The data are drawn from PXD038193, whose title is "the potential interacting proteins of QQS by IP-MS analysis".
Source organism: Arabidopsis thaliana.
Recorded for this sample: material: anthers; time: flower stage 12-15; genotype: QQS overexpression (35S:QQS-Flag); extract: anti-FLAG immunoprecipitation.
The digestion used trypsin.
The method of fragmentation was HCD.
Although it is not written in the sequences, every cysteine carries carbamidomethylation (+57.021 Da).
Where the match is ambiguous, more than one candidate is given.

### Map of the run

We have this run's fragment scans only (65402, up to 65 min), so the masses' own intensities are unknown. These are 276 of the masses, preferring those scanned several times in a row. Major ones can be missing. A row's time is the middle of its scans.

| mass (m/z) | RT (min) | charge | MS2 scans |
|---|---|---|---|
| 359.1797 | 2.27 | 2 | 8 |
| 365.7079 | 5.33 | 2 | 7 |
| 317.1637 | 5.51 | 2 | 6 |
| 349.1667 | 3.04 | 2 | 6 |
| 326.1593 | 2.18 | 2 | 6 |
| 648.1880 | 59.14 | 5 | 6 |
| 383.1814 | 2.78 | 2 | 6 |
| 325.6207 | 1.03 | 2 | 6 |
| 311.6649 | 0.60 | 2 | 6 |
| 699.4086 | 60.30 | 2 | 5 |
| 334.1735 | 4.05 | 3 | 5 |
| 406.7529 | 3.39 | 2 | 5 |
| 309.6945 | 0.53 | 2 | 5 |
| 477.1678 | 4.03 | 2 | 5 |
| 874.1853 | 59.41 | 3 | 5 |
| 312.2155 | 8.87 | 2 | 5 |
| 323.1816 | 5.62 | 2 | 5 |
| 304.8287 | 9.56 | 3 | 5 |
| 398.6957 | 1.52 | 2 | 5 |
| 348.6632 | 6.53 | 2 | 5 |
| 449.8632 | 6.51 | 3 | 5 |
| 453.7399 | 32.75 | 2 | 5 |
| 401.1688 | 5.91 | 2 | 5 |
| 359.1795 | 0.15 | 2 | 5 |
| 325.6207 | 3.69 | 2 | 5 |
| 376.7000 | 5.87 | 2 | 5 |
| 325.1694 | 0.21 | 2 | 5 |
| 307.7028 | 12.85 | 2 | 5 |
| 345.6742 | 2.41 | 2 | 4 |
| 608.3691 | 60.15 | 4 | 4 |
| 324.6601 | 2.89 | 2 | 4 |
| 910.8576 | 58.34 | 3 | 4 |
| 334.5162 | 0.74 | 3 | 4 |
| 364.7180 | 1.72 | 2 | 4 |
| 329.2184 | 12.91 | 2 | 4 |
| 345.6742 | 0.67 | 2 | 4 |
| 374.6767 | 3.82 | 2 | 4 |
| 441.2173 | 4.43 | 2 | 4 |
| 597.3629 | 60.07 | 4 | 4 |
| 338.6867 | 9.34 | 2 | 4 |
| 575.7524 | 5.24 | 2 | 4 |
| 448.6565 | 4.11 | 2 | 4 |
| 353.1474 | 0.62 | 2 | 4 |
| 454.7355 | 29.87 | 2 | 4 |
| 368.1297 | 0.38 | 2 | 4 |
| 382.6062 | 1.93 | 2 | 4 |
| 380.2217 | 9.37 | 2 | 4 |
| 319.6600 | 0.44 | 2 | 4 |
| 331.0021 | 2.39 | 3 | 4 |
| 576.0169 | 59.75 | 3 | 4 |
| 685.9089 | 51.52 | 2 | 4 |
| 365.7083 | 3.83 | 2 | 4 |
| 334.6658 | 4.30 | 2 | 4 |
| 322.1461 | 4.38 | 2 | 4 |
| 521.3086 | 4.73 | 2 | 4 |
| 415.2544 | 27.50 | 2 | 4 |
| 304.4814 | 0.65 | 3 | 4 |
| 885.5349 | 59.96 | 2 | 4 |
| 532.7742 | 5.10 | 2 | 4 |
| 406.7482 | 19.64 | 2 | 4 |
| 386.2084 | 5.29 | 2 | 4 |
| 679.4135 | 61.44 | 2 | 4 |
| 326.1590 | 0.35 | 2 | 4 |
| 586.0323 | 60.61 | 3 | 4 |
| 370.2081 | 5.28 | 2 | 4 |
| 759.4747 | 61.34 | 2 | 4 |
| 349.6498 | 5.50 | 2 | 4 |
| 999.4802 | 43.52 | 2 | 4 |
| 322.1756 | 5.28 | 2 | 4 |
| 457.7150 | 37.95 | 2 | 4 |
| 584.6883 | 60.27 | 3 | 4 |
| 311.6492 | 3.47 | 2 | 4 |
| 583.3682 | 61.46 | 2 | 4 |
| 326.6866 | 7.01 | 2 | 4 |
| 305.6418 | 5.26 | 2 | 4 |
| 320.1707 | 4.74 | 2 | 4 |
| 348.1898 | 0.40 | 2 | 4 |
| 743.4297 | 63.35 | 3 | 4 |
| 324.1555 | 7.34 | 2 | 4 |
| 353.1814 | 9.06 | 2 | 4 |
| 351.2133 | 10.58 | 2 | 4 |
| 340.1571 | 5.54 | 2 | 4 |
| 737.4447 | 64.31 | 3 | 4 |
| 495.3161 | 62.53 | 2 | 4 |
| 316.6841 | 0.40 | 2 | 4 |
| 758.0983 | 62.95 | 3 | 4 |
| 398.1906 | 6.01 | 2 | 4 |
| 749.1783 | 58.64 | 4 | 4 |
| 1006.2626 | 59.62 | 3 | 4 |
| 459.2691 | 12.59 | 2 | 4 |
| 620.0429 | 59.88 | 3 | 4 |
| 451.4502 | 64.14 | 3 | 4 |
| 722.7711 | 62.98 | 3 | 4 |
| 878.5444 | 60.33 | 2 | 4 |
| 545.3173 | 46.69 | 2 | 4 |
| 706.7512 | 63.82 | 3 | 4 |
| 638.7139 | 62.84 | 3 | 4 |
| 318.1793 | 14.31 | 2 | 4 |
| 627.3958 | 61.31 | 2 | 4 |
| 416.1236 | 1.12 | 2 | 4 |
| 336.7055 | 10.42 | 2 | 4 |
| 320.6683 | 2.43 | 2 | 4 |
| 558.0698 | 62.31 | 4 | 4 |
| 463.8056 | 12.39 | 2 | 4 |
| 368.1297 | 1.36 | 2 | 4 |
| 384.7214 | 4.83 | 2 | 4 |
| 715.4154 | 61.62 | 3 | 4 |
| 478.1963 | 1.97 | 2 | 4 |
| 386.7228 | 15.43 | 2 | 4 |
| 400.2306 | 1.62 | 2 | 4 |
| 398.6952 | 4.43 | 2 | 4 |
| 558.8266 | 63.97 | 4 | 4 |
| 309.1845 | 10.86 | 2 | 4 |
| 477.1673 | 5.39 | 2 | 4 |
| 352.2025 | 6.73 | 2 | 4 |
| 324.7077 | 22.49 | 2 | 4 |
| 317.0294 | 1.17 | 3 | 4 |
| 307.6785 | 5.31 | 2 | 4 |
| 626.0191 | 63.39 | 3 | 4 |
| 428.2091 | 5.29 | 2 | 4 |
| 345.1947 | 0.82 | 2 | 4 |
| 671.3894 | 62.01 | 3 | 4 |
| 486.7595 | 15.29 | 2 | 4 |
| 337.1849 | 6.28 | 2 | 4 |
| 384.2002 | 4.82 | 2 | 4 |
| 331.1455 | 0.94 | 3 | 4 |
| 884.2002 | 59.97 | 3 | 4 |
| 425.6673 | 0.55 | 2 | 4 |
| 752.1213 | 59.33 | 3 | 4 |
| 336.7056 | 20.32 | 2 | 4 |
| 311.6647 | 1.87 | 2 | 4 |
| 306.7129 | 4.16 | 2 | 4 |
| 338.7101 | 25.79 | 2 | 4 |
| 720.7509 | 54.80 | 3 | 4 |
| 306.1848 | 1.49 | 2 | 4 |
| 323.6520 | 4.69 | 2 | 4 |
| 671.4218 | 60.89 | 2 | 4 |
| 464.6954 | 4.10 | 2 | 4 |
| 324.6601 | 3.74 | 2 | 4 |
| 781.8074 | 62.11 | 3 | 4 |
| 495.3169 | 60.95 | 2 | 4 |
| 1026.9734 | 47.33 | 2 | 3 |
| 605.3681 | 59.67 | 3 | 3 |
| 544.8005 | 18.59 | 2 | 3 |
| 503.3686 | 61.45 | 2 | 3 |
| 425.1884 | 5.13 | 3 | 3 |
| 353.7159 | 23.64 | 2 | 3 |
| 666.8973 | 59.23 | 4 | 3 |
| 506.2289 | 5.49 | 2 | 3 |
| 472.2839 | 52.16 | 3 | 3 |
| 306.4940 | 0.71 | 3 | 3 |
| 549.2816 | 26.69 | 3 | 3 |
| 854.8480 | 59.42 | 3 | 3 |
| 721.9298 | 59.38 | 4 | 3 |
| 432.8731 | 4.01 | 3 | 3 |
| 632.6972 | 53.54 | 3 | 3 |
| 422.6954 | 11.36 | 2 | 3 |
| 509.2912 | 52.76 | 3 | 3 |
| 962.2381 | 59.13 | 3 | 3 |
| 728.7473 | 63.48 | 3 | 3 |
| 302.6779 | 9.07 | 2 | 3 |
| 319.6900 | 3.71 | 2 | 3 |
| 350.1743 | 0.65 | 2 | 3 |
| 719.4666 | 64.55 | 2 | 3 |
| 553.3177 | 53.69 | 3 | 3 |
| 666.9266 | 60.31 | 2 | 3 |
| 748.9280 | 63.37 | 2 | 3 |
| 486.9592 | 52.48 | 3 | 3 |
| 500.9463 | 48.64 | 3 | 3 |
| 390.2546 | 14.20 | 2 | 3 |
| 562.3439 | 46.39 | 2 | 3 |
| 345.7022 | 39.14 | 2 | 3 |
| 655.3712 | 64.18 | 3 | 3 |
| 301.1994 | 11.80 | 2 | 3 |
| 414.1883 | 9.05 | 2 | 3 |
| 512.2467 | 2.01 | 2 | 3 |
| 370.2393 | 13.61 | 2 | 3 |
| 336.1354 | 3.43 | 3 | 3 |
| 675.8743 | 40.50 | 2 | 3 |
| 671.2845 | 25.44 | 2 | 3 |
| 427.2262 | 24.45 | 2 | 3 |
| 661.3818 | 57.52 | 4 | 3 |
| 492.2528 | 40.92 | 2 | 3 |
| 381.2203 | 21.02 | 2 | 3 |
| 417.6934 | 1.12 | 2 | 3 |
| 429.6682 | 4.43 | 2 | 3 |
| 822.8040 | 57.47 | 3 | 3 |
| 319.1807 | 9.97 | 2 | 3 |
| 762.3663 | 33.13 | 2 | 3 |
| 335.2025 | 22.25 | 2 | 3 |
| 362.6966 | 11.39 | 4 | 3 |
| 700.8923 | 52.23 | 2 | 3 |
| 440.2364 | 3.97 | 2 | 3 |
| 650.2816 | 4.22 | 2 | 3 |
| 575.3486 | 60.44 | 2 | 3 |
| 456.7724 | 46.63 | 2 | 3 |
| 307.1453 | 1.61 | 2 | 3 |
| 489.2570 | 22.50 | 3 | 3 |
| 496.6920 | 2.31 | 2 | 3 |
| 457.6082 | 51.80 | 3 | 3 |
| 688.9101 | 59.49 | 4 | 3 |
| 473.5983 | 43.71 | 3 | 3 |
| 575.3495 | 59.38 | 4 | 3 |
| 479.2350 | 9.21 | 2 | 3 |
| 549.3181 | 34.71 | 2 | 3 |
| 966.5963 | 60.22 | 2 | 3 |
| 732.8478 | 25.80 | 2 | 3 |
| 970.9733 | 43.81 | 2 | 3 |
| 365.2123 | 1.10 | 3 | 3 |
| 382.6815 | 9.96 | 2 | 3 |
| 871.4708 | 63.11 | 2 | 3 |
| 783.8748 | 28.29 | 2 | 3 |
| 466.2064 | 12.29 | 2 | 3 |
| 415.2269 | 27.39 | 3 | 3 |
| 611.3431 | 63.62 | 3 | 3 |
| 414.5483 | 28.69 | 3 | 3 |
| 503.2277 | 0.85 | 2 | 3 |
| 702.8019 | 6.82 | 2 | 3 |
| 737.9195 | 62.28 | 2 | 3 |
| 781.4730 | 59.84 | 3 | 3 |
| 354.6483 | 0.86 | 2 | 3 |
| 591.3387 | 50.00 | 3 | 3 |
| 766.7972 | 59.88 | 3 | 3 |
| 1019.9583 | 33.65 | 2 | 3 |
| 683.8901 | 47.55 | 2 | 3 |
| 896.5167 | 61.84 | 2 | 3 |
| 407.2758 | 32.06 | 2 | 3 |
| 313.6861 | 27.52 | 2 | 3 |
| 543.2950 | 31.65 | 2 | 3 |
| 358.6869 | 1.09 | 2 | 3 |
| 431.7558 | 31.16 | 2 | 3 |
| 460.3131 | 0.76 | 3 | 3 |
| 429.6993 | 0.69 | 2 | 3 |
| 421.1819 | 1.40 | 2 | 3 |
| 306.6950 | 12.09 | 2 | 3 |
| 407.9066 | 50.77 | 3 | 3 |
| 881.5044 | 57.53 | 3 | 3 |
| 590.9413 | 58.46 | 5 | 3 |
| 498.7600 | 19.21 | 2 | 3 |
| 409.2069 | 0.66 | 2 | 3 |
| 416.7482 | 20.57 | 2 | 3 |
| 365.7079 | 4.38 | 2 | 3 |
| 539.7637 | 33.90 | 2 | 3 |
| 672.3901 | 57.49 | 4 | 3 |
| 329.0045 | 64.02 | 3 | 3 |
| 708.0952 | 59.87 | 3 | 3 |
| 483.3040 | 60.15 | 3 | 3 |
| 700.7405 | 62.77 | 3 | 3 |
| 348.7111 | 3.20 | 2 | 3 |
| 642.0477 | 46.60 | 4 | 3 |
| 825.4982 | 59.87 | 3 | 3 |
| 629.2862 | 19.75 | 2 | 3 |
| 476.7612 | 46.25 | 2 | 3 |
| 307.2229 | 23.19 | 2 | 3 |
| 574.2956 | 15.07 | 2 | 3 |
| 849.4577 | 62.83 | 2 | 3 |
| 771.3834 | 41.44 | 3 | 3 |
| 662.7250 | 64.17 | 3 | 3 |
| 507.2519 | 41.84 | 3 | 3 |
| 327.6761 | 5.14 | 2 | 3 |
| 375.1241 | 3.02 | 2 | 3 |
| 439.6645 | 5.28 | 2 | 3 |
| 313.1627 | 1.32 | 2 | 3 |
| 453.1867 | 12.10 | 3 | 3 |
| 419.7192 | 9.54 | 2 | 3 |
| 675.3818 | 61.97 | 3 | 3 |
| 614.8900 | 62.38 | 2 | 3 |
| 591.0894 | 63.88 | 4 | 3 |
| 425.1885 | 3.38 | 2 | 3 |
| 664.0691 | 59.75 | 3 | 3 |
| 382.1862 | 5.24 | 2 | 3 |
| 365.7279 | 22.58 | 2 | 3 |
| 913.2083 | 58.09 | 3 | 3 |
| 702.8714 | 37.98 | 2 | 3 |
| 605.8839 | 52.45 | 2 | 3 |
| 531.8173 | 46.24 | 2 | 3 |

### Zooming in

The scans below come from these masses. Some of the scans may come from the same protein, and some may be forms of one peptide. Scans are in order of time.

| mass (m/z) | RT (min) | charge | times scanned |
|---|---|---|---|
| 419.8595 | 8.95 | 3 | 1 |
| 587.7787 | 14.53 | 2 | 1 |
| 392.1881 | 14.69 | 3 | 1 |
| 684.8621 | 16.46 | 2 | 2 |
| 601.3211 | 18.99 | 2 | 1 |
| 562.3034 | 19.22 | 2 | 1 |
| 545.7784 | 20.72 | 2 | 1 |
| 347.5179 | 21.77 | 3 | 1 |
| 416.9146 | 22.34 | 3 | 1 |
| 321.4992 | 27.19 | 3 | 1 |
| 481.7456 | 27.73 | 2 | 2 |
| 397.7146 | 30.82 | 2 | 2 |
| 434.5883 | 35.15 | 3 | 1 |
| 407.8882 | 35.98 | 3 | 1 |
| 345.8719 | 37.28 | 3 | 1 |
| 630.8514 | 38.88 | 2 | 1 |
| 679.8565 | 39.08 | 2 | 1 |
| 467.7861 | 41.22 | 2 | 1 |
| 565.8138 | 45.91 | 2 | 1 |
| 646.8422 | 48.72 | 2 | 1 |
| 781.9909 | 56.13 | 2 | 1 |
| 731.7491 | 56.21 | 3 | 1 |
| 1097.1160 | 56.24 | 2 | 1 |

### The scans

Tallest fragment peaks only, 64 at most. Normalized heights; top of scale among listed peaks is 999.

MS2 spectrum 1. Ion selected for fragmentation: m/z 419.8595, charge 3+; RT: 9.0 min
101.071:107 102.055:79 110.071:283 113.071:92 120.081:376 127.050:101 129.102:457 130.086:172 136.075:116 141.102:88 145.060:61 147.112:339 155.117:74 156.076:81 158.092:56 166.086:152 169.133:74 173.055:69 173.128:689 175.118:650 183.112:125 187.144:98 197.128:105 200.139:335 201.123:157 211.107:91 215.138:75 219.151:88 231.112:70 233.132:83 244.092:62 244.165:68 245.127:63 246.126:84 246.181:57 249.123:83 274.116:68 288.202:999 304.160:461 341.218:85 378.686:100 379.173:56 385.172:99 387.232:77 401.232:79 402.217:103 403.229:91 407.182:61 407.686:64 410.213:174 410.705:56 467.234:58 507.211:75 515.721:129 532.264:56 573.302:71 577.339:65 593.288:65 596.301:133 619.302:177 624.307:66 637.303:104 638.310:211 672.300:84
Fragment matches:
175.118,y1
288.202,y2
403.229,y3
619.302,y5
378.686,y6^2
515.721,y8^2
158.092,y1-17
507.211,y8-17^2
211.107,b2-17
200.139,a2
102.055,E immonium
110.071,H immonium
Possible peptides:
- NLCNHSEDIR, secure
From: Protein CELLULOSE SYNTHASE INTERACTIVE 1 (CSI1, F4IIM1)

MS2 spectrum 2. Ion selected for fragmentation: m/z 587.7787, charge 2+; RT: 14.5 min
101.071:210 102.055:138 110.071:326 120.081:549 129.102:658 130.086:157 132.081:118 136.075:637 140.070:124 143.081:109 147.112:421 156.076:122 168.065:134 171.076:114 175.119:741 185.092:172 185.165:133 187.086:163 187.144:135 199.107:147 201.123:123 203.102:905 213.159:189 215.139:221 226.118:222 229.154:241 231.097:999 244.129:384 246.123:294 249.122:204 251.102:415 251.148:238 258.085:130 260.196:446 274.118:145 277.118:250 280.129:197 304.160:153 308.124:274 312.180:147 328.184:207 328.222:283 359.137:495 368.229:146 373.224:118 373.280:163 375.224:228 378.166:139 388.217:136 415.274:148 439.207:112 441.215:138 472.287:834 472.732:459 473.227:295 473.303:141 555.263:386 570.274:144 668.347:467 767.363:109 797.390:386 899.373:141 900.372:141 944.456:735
Fragment matches:
175.119,y1
304.160,y2
441.215,y3
555.263,y4
668.347,y5
797.390,y6
944.456,y7
472.732,y7^2
231.097,b2
378.166,b3
203.102,a2
102.055,E immonium
110.071,H immonium
120.081,F immonium
Possible peptides:
- TEFELNHER, secure
From: Protein HLB1 (HLB1, Q9FHY8)

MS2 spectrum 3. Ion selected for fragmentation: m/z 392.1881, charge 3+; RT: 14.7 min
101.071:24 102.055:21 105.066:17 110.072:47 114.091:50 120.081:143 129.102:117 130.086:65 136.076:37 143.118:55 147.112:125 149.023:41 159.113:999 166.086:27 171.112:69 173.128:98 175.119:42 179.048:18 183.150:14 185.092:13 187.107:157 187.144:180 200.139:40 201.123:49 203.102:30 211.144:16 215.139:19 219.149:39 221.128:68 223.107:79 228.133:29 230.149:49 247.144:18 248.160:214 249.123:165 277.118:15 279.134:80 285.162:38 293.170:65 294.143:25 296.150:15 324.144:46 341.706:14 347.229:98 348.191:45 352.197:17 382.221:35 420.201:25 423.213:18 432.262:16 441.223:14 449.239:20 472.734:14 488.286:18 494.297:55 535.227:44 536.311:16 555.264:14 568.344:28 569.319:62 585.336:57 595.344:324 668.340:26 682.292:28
Same neutral mass as scan 2, in a different charge state and at about the same time. Shared peaks include that scan's y1, y3, y4, y5 and y7^2.
Fragment matches:
175.119,y1
441.223,y3
555.264,y4
668.340,y5
472.734,y7^2
423.213,y3-18
203.102,a2
102.055,E immonium
110.072,H immonium
120.081,F immonium
Possible peptides:
- TEFELNHER, probable
From: Protein HLB1 (HLB1, Q9FHY8)

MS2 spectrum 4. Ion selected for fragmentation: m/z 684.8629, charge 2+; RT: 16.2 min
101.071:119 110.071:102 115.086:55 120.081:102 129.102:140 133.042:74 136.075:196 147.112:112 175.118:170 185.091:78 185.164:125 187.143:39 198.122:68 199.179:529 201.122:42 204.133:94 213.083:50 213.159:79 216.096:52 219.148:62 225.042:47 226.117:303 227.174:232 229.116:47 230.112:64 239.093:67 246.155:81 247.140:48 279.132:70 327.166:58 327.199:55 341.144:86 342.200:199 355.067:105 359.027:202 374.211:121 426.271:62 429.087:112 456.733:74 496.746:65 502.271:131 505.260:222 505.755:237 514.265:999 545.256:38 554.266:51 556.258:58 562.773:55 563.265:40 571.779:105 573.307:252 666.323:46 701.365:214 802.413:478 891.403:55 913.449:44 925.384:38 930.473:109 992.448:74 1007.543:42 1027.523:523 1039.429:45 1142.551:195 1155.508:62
Fragment matches:
175.118,y1
246.155,y2
374.211,y3
502.271,y4
573.307,y5
701.365,y6
802.413,y7
930.473,y8
1027.523,y9
514.265,y9^2
1142.551,y10
571.779,y10^2
227.174,b2
342.200,b3
913.449,y8-17
456.733,y8-18^2
505.260,y9-18^2
505.755,y9-17^2
562.773,y10-18^2
563.265,y10-17^2
199.179,a2
198.122,internal PQ-28
201.122,internal LD-28
226.117,internal PQ
229.116,internal LD
230.112,internal QT
327.166,internal PQT
341.144,internal DPQ
101.071,Q immonium
Possible peptides:
- LLDPQTQAQQAR, secure
From: Protein CELLULOSE SYNTHASE INTERACTIVE 1 (CSI1, F4IIM1)

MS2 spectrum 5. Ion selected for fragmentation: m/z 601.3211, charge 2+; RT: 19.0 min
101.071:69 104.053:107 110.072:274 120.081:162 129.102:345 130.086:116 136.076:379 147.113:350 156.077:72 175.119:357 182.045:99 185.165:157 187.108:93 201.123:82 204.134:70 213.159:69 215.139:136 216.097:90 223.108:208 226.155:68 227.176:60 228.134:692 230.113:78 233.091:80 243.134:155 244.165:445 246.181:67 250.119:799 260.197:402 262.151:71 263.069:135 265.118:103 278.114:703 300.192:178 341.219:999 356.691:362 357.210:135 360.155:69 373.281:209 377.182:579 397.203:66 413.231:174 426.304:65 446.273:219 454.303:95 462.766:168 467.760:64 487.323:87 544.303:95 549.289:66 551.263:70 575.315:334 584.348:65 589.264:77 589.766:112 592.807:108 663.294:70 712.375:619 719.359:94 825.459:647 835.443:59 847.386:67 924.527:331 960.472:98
Fragment matches:
175.119,y1
262.151,y2
446.273,y4
575.315,y5
712.375,y6
356.691,y6^2
825.459,y7
413.231,y7^2
924.527,y8
462.766,y8^2
544.303,y9^2
278.114,b2
377.182,b3
360.155,b3-17
250.119,a2
592.807,precursor-17^2
185.165,internal VL-28
201.123,internal IS
213.159,internal VL
110.072,H immonium
136.076,Y immonium
Possible peptides:
- NYVLHEAISR, secure
From: Protein CELLULOSE SYNTHASE INTERACTIVE 1 (CSI1, F4IIM1)

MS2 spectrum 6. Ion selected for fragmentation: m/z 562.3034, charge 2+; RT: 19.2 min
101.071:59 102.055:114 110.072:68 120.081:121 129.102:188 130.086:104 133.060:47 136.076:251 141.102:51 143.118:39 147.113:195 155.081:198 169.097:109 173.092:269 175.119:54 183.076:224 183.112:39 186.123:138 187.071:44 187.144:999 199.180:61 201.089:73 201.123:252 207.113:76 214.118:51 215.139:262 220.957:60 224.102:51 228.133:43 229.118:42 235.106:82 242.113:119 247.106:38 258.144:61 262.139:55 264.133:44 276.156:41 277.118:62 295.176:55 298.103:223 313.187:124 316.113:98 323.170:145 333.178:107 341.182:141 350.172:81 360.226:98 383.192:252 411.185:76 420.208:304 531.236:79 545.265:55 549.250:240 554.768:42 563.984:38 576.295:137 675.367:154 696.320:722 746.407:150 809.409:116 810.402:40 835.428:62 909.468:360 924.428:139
Fragment matches:
147.113,y1
360.226,y4
576.295,y6
675.367,y7
746.407,y8
909.468,y9
215.139,b2
129.102,y1-18
130.086,y1-17
187.144,a2
214.118,internal GGV
258.144,internal AVS
102.055,E immonium
136.076,Y immonium
Possible peptides:
- TIYAVSEGGVK, secure
From: Protein CELLULOSE SYNTHASE INTERACTIVE 1 (CSI1, F4IIM1)
Looks chimeric with: EADIFESGEK, charge 2, m/z 562.76; its peaks: y2 276.156, b3 316.113, y3 333.178, y4 420.208, y5 549.250, y6 696.320, y7 809.409, y8 924.428

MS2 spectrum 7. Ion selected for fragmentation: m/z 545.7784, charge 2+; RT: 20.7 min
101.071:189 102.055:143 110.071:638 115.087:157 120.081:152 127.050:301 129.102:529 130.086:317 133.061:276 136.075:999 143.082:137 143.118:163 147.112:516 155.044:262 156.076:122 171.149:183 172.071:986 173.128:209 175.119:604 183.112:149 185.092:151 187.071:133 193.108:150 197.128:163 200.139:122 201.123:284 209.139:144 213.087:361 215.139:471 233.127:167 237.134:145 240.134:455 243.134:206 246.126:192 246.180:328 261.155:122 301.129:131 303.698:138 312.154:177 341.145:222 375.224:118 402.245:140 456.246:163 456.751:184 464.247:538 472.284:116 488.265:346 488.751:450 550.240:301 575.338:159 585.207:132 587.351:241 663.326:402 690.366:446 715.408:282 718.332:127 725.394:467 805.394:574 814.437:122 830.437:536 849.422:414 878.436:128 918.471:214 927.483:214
Fragment matches:
175.119,y1
587.351,y5
715.408,y6
830.437,y7
927.483,y8
464.247,y8^2
233.127,a2
101.071,Q immonium
102.055,E immonium
136.075,Y immonium
Possible peptides:
- YPDQVALER, probable
From: Protein CELLULOSE SYNTHASE INTERACTIVE 1 (CSI1, F4IIM1)
Looks chimeric with: GNLDDSLEVK, charge 2, m/z 545.27; its peaks: y1 147.112, b2 172.071, y2 246.180, y3 375.224, y5 575.338, y6 690.366, y7 805.394, y8 918.471

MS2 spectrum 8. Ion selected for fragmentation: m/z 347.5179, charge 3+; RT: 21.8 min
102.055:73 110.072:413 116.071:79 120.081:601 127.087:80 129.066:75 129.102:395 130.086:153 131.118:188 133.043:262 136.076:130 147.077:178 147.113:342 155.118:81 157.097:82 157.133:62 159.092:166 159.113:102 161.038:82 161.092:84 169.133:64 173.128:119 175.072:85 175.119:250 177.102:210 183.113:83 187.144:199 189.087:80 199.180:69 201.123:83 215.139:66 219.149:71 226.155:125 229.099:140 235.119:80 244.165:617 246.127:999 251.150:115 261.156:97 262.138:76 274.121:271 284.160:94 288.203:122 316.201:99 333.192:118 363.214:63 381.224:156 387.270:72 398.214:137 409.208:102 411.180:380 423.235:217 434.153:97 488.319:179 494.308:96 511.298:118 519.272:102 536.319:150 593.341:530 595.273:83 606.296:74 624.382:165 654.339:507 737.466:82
Fragment matches:
147.113,y1
244.165,y2
381.224,y3
494.308,y4
654.339,y5
274.121,b2
129.102,y1-18
130.086,y1-17
226.155,y2-18
363.214,y3-18
246.127,a2
411.180,internal CIH
434.153,internal CIC
110.072,H immonium
133.043,C(cam) immonium
Possible peptides:
- ICICIHPK, secure
From: Protein CELLULOSE SYNTHASE INTERACTIVE 1 (CSI1, F4IIM1)

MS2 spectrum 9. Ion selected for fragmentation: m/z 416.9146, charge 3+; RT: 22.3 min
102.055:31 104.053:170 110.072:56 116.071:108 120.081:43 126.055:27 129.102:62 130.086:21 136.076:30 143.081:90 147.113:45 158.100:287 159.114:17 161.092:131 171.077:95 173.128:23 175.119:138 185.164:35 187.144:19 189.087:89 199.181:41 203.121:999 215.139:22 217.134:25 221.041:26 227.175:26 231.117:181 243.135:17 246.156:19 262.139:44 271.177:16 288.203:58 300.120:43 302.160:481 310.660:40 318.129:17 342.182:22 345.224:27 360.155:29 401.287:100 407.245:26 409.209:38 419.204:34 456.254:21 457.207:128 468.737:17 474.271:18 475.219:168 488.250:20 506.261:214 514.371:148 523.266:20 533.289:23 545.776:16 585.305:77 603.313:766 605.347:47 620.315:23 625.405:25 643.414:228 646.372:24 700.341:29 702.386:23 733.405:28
Fragment matches: no ion series assigned
Possible peptides: unknown

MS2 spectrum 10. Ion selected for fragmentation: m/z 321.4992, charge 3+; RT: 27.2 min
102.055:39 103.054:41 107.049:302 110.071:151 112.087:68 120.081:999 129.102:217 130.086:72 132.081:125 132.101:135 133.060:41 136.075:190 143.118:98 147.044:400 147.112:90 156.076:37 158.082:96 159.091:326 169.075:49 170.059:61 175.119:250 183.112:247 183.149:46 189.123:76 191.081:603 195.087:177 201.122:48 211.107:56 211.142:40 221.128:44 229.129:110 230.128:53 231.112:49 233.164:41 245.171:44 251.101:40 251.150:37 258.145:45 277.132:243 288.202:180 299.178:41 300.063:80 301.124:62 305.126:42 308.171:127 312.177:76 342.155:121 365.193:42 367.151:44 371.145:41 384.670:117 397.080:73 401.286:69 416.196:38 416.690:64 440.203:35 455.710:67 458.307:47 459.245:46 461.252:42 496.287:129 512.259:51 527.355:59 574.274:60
Fragment matches:
175.119,y1
312.177,y2
459.245,y3
230.128,y3^2
574.274,y4
416.196,y6-18^2
416.690,y6-17^2
110.071,H immonium
112.087,R-17 immonium
120.081,F immonium
Possible peptides:
- LQFDFHR, probable
From: Protein HLB1 (HLB1, Q9FHY8)

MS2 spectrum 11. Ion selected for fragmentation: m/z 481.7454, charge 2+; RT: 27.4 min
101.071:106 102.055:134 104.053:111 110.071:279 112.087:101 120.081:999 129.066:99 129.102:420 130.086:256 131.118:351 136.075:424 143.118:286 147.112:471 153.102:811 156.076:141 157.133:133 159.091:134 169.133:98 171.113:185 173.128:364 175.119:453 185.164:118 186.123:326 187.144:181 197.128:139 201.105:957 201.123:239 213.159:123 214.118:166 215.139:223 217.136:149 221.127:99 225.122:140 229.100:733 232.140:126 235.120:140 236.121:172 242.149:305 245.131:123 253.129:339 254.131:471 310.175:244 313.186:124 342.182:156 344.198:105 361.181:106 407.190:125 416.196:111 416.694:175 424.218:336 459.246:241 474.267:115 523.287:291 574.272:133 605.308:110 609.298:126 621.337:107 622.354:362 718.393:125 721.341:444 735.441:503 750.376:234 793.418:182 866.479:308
Same neutral mass as scan 10, at another charge and at about the same time. Recurring here: scan 10's y1, y3 and y4.
Fragment matches:
175.119,y1
459.246,y3
574.272,y4
721.341,y5
242.149,b2
416.196,y6-18^2
416.694,y6-17^2
225.122,b2-17
101.071,Q immonium
110.071,H immonium
112.087,R-17 immonium
120.081,F immonium
Possible peptides:
- LQFDFHR, probable
From: Protein HLB1 (HLB1, Q9FHY8)

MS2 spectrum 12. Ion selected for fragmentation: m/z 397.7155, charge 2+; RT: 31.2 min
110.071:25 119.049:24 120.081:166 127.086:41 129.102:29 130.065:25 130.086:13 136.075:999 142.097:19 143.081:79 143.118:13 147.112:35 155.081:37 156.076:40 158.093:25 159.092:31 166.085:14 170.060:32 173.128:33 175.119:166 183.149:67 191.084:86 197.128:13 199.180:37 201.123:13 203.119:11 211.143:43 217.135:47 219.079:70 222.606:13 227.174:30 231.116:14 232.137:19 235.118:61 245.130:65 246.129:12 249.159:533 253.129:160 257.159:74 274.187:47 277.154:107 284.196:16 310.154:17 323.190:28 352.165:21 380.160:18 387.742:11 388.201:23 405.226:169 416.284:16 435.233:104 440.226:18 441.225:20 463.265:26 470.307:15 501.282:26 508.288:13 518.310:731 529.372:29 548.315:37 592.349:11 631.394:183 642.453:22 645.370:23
Fragment matches:
156.076,y1
253.129,y2
463.265,y4
232.137,y4^2
219.079,b2
235.118,y2-18
191.084,a2
110.071,H immonium
Possible peptides:
- SMLPLPH, outside chance
From: Protein HLB1 (HLB1, Q9FHY8), if the peptide is right

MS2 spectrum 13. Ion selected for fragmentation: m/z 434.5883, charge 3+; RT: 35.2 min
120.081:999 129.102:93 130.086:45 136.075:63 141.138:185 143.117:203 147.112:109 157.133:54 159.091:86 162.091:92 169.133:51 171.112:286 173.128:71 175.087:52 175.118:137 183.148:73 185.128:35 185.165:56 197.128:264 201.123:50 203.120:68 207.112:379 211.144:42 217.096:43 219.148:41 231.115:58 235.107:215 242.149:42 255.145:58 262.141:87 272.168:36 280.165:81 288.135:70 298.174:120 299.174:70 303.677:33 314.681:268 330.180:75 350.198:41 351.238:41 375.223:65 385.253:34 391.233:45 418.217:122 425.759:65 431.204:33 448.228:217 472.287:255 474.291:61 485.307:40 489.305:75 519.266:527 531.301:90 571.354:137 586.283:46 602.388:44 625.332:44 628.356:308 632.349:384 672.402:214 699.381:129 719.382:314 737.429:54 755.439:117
Fragment matches:
147.112,y1
489.305,y5
602.388,y6
586.283,b6
699.381,b7
129.102,y1-18
130.086,y1-17
Possible peptides:
- KGEVDGLLTGALK selected as M+1, uncertain
From: Protein CELLULOSE SYNTHASE INTERACTIVE 1 (CSI1, F4IIM1), if the peptide is right

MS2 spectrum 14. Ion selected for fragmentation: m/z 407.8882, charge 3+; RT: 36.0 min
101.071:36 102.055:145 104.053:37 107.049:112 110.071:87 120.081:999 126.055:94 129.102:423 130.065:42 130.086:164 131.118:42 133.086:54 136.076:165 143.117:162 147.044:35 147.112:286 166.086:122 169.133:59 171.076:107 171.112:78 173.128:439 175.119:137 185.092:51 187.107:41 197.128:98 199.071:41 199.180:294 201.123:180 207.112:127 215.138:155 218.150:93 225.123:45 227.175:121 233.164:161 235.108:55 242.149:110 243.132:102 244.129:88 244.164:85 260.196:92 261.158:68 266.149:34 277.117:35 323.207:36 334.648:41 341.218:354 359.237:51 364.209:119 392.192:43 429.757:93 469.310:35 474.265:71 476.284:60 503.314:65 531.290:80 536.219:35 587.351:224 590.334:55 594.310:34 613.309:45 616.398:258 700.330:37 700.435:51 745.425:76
Fragment matches:
147.112,y1
244.164,y2
341.218,y3
171.112,y3^2
469.310,y4
745.425,y6
429.757,y7^2
129.102,y1-18
130.086,y1-17
323.207,y3-18
364.209,y6-18^2
199.071,b2-18
102.055,a1
120.081,F immonium
Possible peptides:
- ESFLEFKPPK, secure
From: AT-rich interactive domain-containing protein 6 (ARID6, C0SUW7)

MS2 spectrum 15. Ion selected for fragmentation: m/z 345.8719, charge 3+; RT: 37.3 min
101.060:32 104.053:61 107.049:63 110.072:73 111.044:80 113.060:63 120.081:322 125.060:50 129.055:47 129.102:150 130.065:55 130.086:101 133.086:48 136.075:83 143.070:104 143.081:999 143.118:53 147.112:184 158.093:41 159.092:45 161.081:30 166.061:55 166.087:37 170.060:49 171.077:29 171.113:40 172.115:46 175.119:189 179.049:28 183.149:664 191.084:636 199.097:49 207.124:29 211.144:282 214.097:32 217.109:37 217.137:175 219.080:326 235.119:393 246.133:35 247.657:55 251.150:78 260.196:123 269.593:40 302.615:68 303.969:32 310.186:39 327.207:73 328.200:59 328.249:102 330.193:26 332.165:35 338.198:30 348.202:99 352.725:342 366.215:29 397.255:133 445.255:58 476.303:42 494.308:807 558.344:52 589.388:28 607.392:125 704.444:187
Fragment matches:
147.112,y1
260.196,y2
397.255,y3
494.308,y4
247.657,y4^2
607.392,y5
704.444,y6
352.725,y6^2
219.080,b2
332.165,b3
445.255,b8^2
129.102,y1-18
130.086,y1-17
191.084,a2
348.202,internal LPH
104.053,M immonium
110.072,H immonium
Possible peptides:
- SMLPLPHLK, secure
From: Protein HLB1 (HLB1, Q9FHY8)

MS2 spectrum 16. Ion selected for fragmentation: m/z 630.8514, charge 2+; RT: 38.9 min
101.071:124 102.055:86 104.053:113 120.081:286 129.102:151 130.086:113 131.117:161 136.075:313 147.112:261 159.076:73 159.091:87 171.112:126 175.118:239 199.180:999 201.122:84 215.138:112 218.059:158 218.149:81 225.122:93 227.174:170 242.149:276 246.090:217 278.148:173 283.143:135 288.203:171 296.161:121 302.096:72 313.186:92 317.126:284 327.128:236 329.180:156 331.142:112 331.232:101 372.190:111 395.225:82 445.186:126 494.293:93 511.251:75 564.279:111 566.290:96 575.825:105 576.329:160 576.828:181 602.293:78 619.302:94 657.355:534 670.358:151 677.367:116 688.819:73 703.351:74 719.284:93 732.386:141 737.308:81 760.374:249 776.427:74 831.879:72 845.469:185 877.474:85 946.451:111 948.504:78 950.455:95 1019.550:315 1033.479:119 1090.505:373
Fragment matches:
147.112,y1
564.279,y5
677.367,y6
776.427,y7
877.474,y8
1019.550,y10
242.149,b2
313.186,b3
129.102,y1-18
130.086,y1-17
225.122,b2-17
296.161,b3-17
101.071,Q immonium
Possible peptides:
- IQAATVLGSLCK, secure
From: Protein CELLULOSE SYNTHASE INTERACTIVE 1 (CSI1, F4IIM1)
Looks chimeric with: CGINYQPPTVVPGGDLAK, charge 3, m/z 629.32; its peaks: b2 218.059, y2 218.149, b3 331.142, y3 331.232, b4 445.186, y7 657.355

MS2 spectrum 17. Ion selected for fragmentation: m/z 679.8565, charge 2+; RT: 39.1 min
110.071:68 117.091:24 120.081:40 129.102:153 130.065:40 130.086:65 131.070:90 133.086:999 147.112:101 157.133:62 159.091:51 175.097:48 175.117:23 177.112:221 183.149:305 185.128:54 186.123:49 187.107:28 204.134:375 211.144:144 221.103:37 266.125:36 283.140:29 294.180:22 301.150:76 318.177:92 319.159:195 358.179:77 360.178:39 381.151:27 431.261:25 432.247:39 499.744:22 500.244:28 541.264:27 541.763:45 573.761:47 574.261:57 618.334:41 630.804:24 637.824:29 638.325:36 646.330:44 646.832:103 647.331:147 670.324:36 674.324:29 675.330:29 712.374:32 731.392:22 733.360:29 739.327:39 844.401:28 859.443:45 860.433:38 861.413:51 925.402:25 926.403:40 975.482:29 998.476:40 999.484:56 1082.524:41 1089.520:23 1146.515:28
Fragment matches:
175.117,y1
712.374,y6
859.443,y7
185.128,b2
647.331,b6
157.133,a2
110.071,H immonium
120.081,F immonium
Possible peptides:
- ALDSLFTADHIR, probable
From: Protein CELLULOSE SYNTHASE INTERACTIVE 1 (CSI1, F4IIM1)

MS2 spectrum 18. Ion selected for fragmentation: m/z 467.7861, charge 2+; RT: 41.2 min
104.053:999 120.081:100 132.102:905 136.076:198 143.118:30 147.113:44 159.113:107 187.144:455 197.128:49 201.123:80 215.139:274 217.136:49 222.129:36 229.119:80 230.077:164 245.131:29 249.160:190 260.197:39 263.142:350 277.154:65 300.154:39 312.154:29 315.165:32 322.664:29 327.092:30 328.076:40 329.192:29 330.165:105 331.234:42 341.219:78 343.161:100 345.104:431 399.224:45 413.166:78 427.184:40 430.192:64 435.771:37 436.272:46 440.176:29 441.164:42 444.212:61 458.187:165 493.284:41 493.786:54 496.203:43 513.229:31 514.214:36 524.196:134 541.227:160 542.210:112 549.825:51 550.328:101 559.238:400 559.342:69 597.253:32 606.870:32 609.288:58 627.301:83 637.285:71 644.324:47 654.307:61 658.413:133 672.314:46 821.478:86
Fragment matches:
147.113,y1
260.197,y2
331.234,y3
559.342,y5
658.413,y6
821.478,y7
277.154,b2
249.160,a2
136.076,Y immonium
Possible peptides:
- IYVLDALK, probable
From: Protein CELLULOSE SYNTHASE INTERACTIVE 1 (CSI1, F4IIM1)

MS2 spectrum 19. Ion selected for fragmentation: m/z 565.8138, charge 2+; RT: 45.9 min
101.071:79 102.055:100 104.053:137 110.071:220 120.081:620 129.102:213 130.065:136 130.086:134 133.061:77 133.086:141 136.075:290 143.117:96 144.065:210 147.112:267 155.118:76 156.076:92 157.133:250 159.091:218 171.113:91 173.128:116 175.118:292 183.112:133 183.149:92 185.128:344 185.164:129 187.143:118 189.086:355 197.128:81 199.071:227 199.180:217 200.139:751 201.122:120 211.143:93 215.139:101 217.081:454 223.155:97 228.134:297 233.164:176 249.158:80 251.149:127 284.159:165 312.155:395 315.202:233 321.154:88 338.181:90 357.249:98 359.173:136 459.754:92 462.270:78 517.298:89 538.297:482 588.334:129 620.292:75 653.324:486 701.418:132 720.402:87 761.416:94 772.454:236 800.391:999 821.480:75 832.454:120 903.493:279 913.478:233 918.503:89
Fragment matches:
147.112,y1
517.298,y5
588.334,y6
701.418,y7
772.454,y8
903.493,y9
228.134,b2
359.173,b3
800.391,b8
129.102,y1-18
130.086,y1-17
200.139,a2
102.055,E immonium
104.053,M immonium
Possible peptides:
- NLMAIAGEALK, secure
From: 3-ketoacyl-CoA synthase 20 (KCS20, Q9FG87) (or a close relative)

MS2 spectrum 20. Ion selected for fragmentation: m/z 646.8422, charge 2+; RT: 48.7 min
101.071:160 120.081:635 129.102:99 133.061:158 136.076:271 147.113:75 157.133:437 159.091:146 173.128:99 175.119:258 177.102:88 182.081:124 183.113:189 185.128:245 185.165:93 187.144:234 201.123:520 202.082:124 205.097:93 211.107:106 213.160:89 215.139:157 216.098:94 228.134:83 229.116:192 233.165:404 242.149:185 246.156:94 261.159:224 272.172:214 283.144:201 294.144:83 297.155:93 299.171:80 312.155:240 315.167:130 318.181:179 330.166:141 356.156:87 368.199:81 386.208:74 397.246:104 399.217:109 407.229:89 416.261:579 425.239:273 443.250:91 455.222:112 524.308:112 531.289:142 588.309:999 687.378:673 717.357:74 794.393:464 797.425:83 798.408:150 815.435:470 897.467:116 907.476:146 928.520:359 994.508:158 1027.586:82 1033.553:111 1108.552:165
Fragment matches:
175.119,y1
272.172,y2
794.393,y6
907.476,y7
994.508,y8
1108.552,y9
185.128,b2
299.171,b3
157.133,a2
297.155,internal LNS-18
315.167,internal LNS
120.081,F immonium
Possible peptides:
- ALNSLFNNFPR, secure
From: Protein CELLULOSE SYNTHASE INTERACTIVE 1 (CSI1, F4IIM1)

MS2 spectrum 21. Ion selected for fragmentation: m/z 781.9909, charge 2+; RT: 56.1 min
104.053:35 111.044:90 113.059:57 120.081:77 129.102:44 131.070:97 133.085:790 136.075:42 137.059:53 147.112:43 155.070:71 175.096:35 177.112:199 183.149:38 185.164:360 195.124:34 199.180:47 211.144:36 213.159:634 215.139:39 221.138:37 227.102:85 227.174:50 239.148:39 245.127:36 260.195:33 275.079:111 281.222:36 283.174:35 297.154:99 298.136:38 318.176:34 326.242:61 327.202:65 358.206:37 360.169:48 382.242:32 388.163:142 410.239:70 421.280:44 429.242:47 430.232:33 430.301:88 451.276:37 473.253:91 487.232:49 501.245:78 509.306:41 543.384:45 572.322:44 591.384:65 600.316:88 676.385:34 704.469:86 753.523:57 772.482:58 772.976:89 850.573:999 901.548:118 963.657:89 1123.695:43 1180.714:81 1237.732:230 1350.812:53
Fragment matches:
147.112,y1
260.195,y2
430.301,y4
543.384,y5
753.523,y7
850.573,y8
963.657,y9
1123.695,y10
1180.714,y11
1237.732,y12
1350.812,y13
213.159,b2
326.242,b3
600.316,b6
129.102,y1-18
185.164,a2
572.322,a6
772.976,precursor-18^2
183.149,internal IP-28
199.180,internal LL-28
211.144,internal IP
227.174,internal LL
275.079,internal GGC
388.163,internal LGGC
421.280,internal IPPL
591.384,internal PPLLGL
Possible peptides:
- VLLGGCIPPLLGLLK, secure
From: Protein CELLULOSE SYNTHASE INTERACTIVE 1 (CSI1, F4IIM1)

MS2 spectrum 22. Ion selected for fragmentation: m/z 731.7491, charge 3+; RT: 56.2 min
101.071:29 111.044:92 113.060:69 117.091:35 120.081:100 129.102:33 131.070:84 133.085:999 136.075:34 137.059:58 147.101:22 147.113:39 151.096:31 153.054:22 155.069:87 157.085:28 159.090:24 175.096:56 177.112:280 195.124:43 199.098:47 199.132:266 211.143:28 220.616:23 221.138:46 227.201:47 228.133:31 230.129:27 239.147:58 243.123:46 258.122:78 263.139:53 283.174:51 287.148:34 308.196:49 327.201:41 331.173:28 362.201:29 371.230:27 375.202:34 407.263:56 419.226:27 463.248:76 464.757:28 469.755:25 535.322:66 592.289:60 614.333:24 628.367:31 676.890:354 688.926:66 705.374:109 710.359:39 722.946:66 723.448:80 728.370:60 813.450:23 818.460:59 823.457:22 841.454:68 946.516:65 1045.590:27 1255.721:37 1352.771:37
Fragment matches:
147.113,y1
362.201,y4
463.248,y5
592.289,y6
705.374,y7
818.460,y8
946.516,y9
1045.590,y10
1255.721,y12
628.367,y12^2
1352.771,y13
676.890,y13^2
258.122,b2
614.333,b6
728.370,b8
841.454,b9
129.102,y1-18
464.757,y9-18^2
710.359,b8-18
230.129,a2
228.133,internal GGI
308.196,internal IPP
407.263,internal PPLV
535.322,internal PPLVQ
101.071,Q immonium
159.090,W immonium
Possible peptides:
- WAITAAGGIPPLVQILETGSAK, secure
From: Protein CELLULOSE SYNTHASE INTERACTIVE 1 (CSI1, F4IIM1)

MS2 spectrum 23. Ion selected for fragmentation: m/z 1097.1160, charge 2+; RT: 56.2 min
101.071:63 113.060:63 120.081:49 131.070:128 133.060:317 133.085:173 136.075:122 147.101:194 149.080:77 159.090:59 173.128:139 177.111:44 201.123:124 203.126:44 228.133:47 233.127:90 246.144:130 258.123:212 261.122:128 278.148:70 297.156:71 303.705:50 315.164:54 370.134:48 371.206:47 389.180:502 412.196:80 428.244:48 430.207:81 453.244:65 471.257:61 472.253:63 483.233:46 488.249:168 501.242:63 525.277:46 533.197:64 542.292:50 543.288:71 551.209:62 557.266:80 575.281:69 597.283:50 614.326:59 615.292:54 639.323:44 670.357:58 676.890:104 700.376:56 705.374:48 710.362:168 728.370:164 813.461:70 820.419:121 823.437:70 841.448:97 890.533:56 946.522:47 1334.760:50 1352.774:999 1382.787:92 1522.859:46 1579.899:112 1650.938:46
Same neutral mass as scan 22, at another charge and at about the same time. Recurring here: scan 22's b2, b6, b8, b9, y7, y9, y13 and y13^2.
Fragment matches:
705.374,y7
946.522,y9
1352.774,y13
676.890,y13^2
1579.899,y16
1650.938,y17
258.123,b2
371.206,b3
472.253,b4
543.288,b5
614.326,b6
728.370,b8
841.448,b9
201.123,y2-17
1334.760,y13-18
525.277,b5-18
710.362,b8-18
823.437,b9-18
700.376,a8
813.461,a9
228.133,internal GGI
101.071,Q immonium
159.090,W immonium
Possible peptides:
- WAITAAGGIPPLVQILETGSAK, probable
From: Protein CELLULOSE SYNTHASE INTERACTIVE 1 (CSI1, F4IIM1)

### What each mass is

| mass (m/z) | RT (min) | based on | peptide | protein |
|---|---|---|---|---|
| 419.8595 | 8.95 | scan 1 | NLCNHSEDIR | CSI1 |
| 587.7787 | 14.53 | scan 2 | TEFELNHER | HLB1 |
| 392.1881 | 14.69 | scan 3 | TEFELNHER | HLB1 |
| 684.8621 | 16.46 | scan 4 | LLDPQTQAQQAR | CSI1 |
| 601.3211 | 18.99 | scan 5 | NYVLHEAISR | CSI1 |
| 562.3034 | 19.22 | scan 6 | TIYAVSEGGVK | CSI1 |
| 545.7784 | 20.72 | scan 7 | YPDQVALER | CSI1 |
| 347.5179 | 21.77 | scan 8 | ICICIHPK | CSI1 |
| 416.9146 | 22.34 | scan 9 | not assigned | - |
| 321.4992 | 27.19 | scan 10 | LQFDFHR | HLB1 |
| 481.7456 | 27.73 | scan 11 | LQFDFHR | HLB1 |
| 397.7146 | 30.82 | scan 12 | SMLPLPH (only a guess) | HLB1, if the peptide is right |
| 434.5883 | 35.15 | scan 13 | KGEVDGLLTGALK selected as M+1 (only a guess) | CSI1, if the peptide is right |
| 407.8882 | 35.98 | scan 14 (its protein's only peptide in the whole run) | ESFLEFKPPK | ARID6 (rests on one peptide) |
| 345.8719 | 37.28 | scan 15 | SMLPLPHLK | HLB1 |
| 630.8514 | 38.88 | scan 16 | IQAATVLGSLCK | CSI1 |
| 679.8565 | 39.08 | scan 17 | ALDSLFTADHIR | CSI1 |
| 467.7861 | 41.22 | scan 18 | IYVLDALK | CSI1 |
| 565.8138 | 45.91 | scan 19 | NLMAIAGEALK | KCS20 (or a close relative) |
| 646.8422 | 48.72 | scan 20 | ALNSLFNNFPR | CSI1 |
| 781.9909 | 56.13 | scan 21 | VLLGGCIPPLLGLLK | CSI1 |
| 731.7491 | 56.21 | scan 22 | WAITAAGGIPPLVQILETGSAK | CSI1 |
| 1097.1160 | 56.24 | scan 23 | WAITAAGGIPPLVQILETGSAK | CSI1 |

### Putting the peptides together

- Scans 1, 4, 5, 6, 7, 8, 16, 17, 18, 20, 21, 22 and 23: 12 peptides of Protein CELLULOSE SYNTHASE INTERACTIVE 1 (CSI1, F4IIM1). These scans cover residues 124-135, 143-157, 170-180, 529-550, 561-570, 629-636, 993-1000, 1173-1181, 1305-1316, 1463-1472, 1790-1801 and 1934-1944 of its 2150 residues. Scan 13 may belong here too.
- Scans 2, 3, 10, 11 and 15: 3 peptides of Protein HLB1 (HLB1, Q9FHY8). These scans cover residues 355-361, 424-432 and 454-462 of its 565 residues. Scan 12 may belong here too.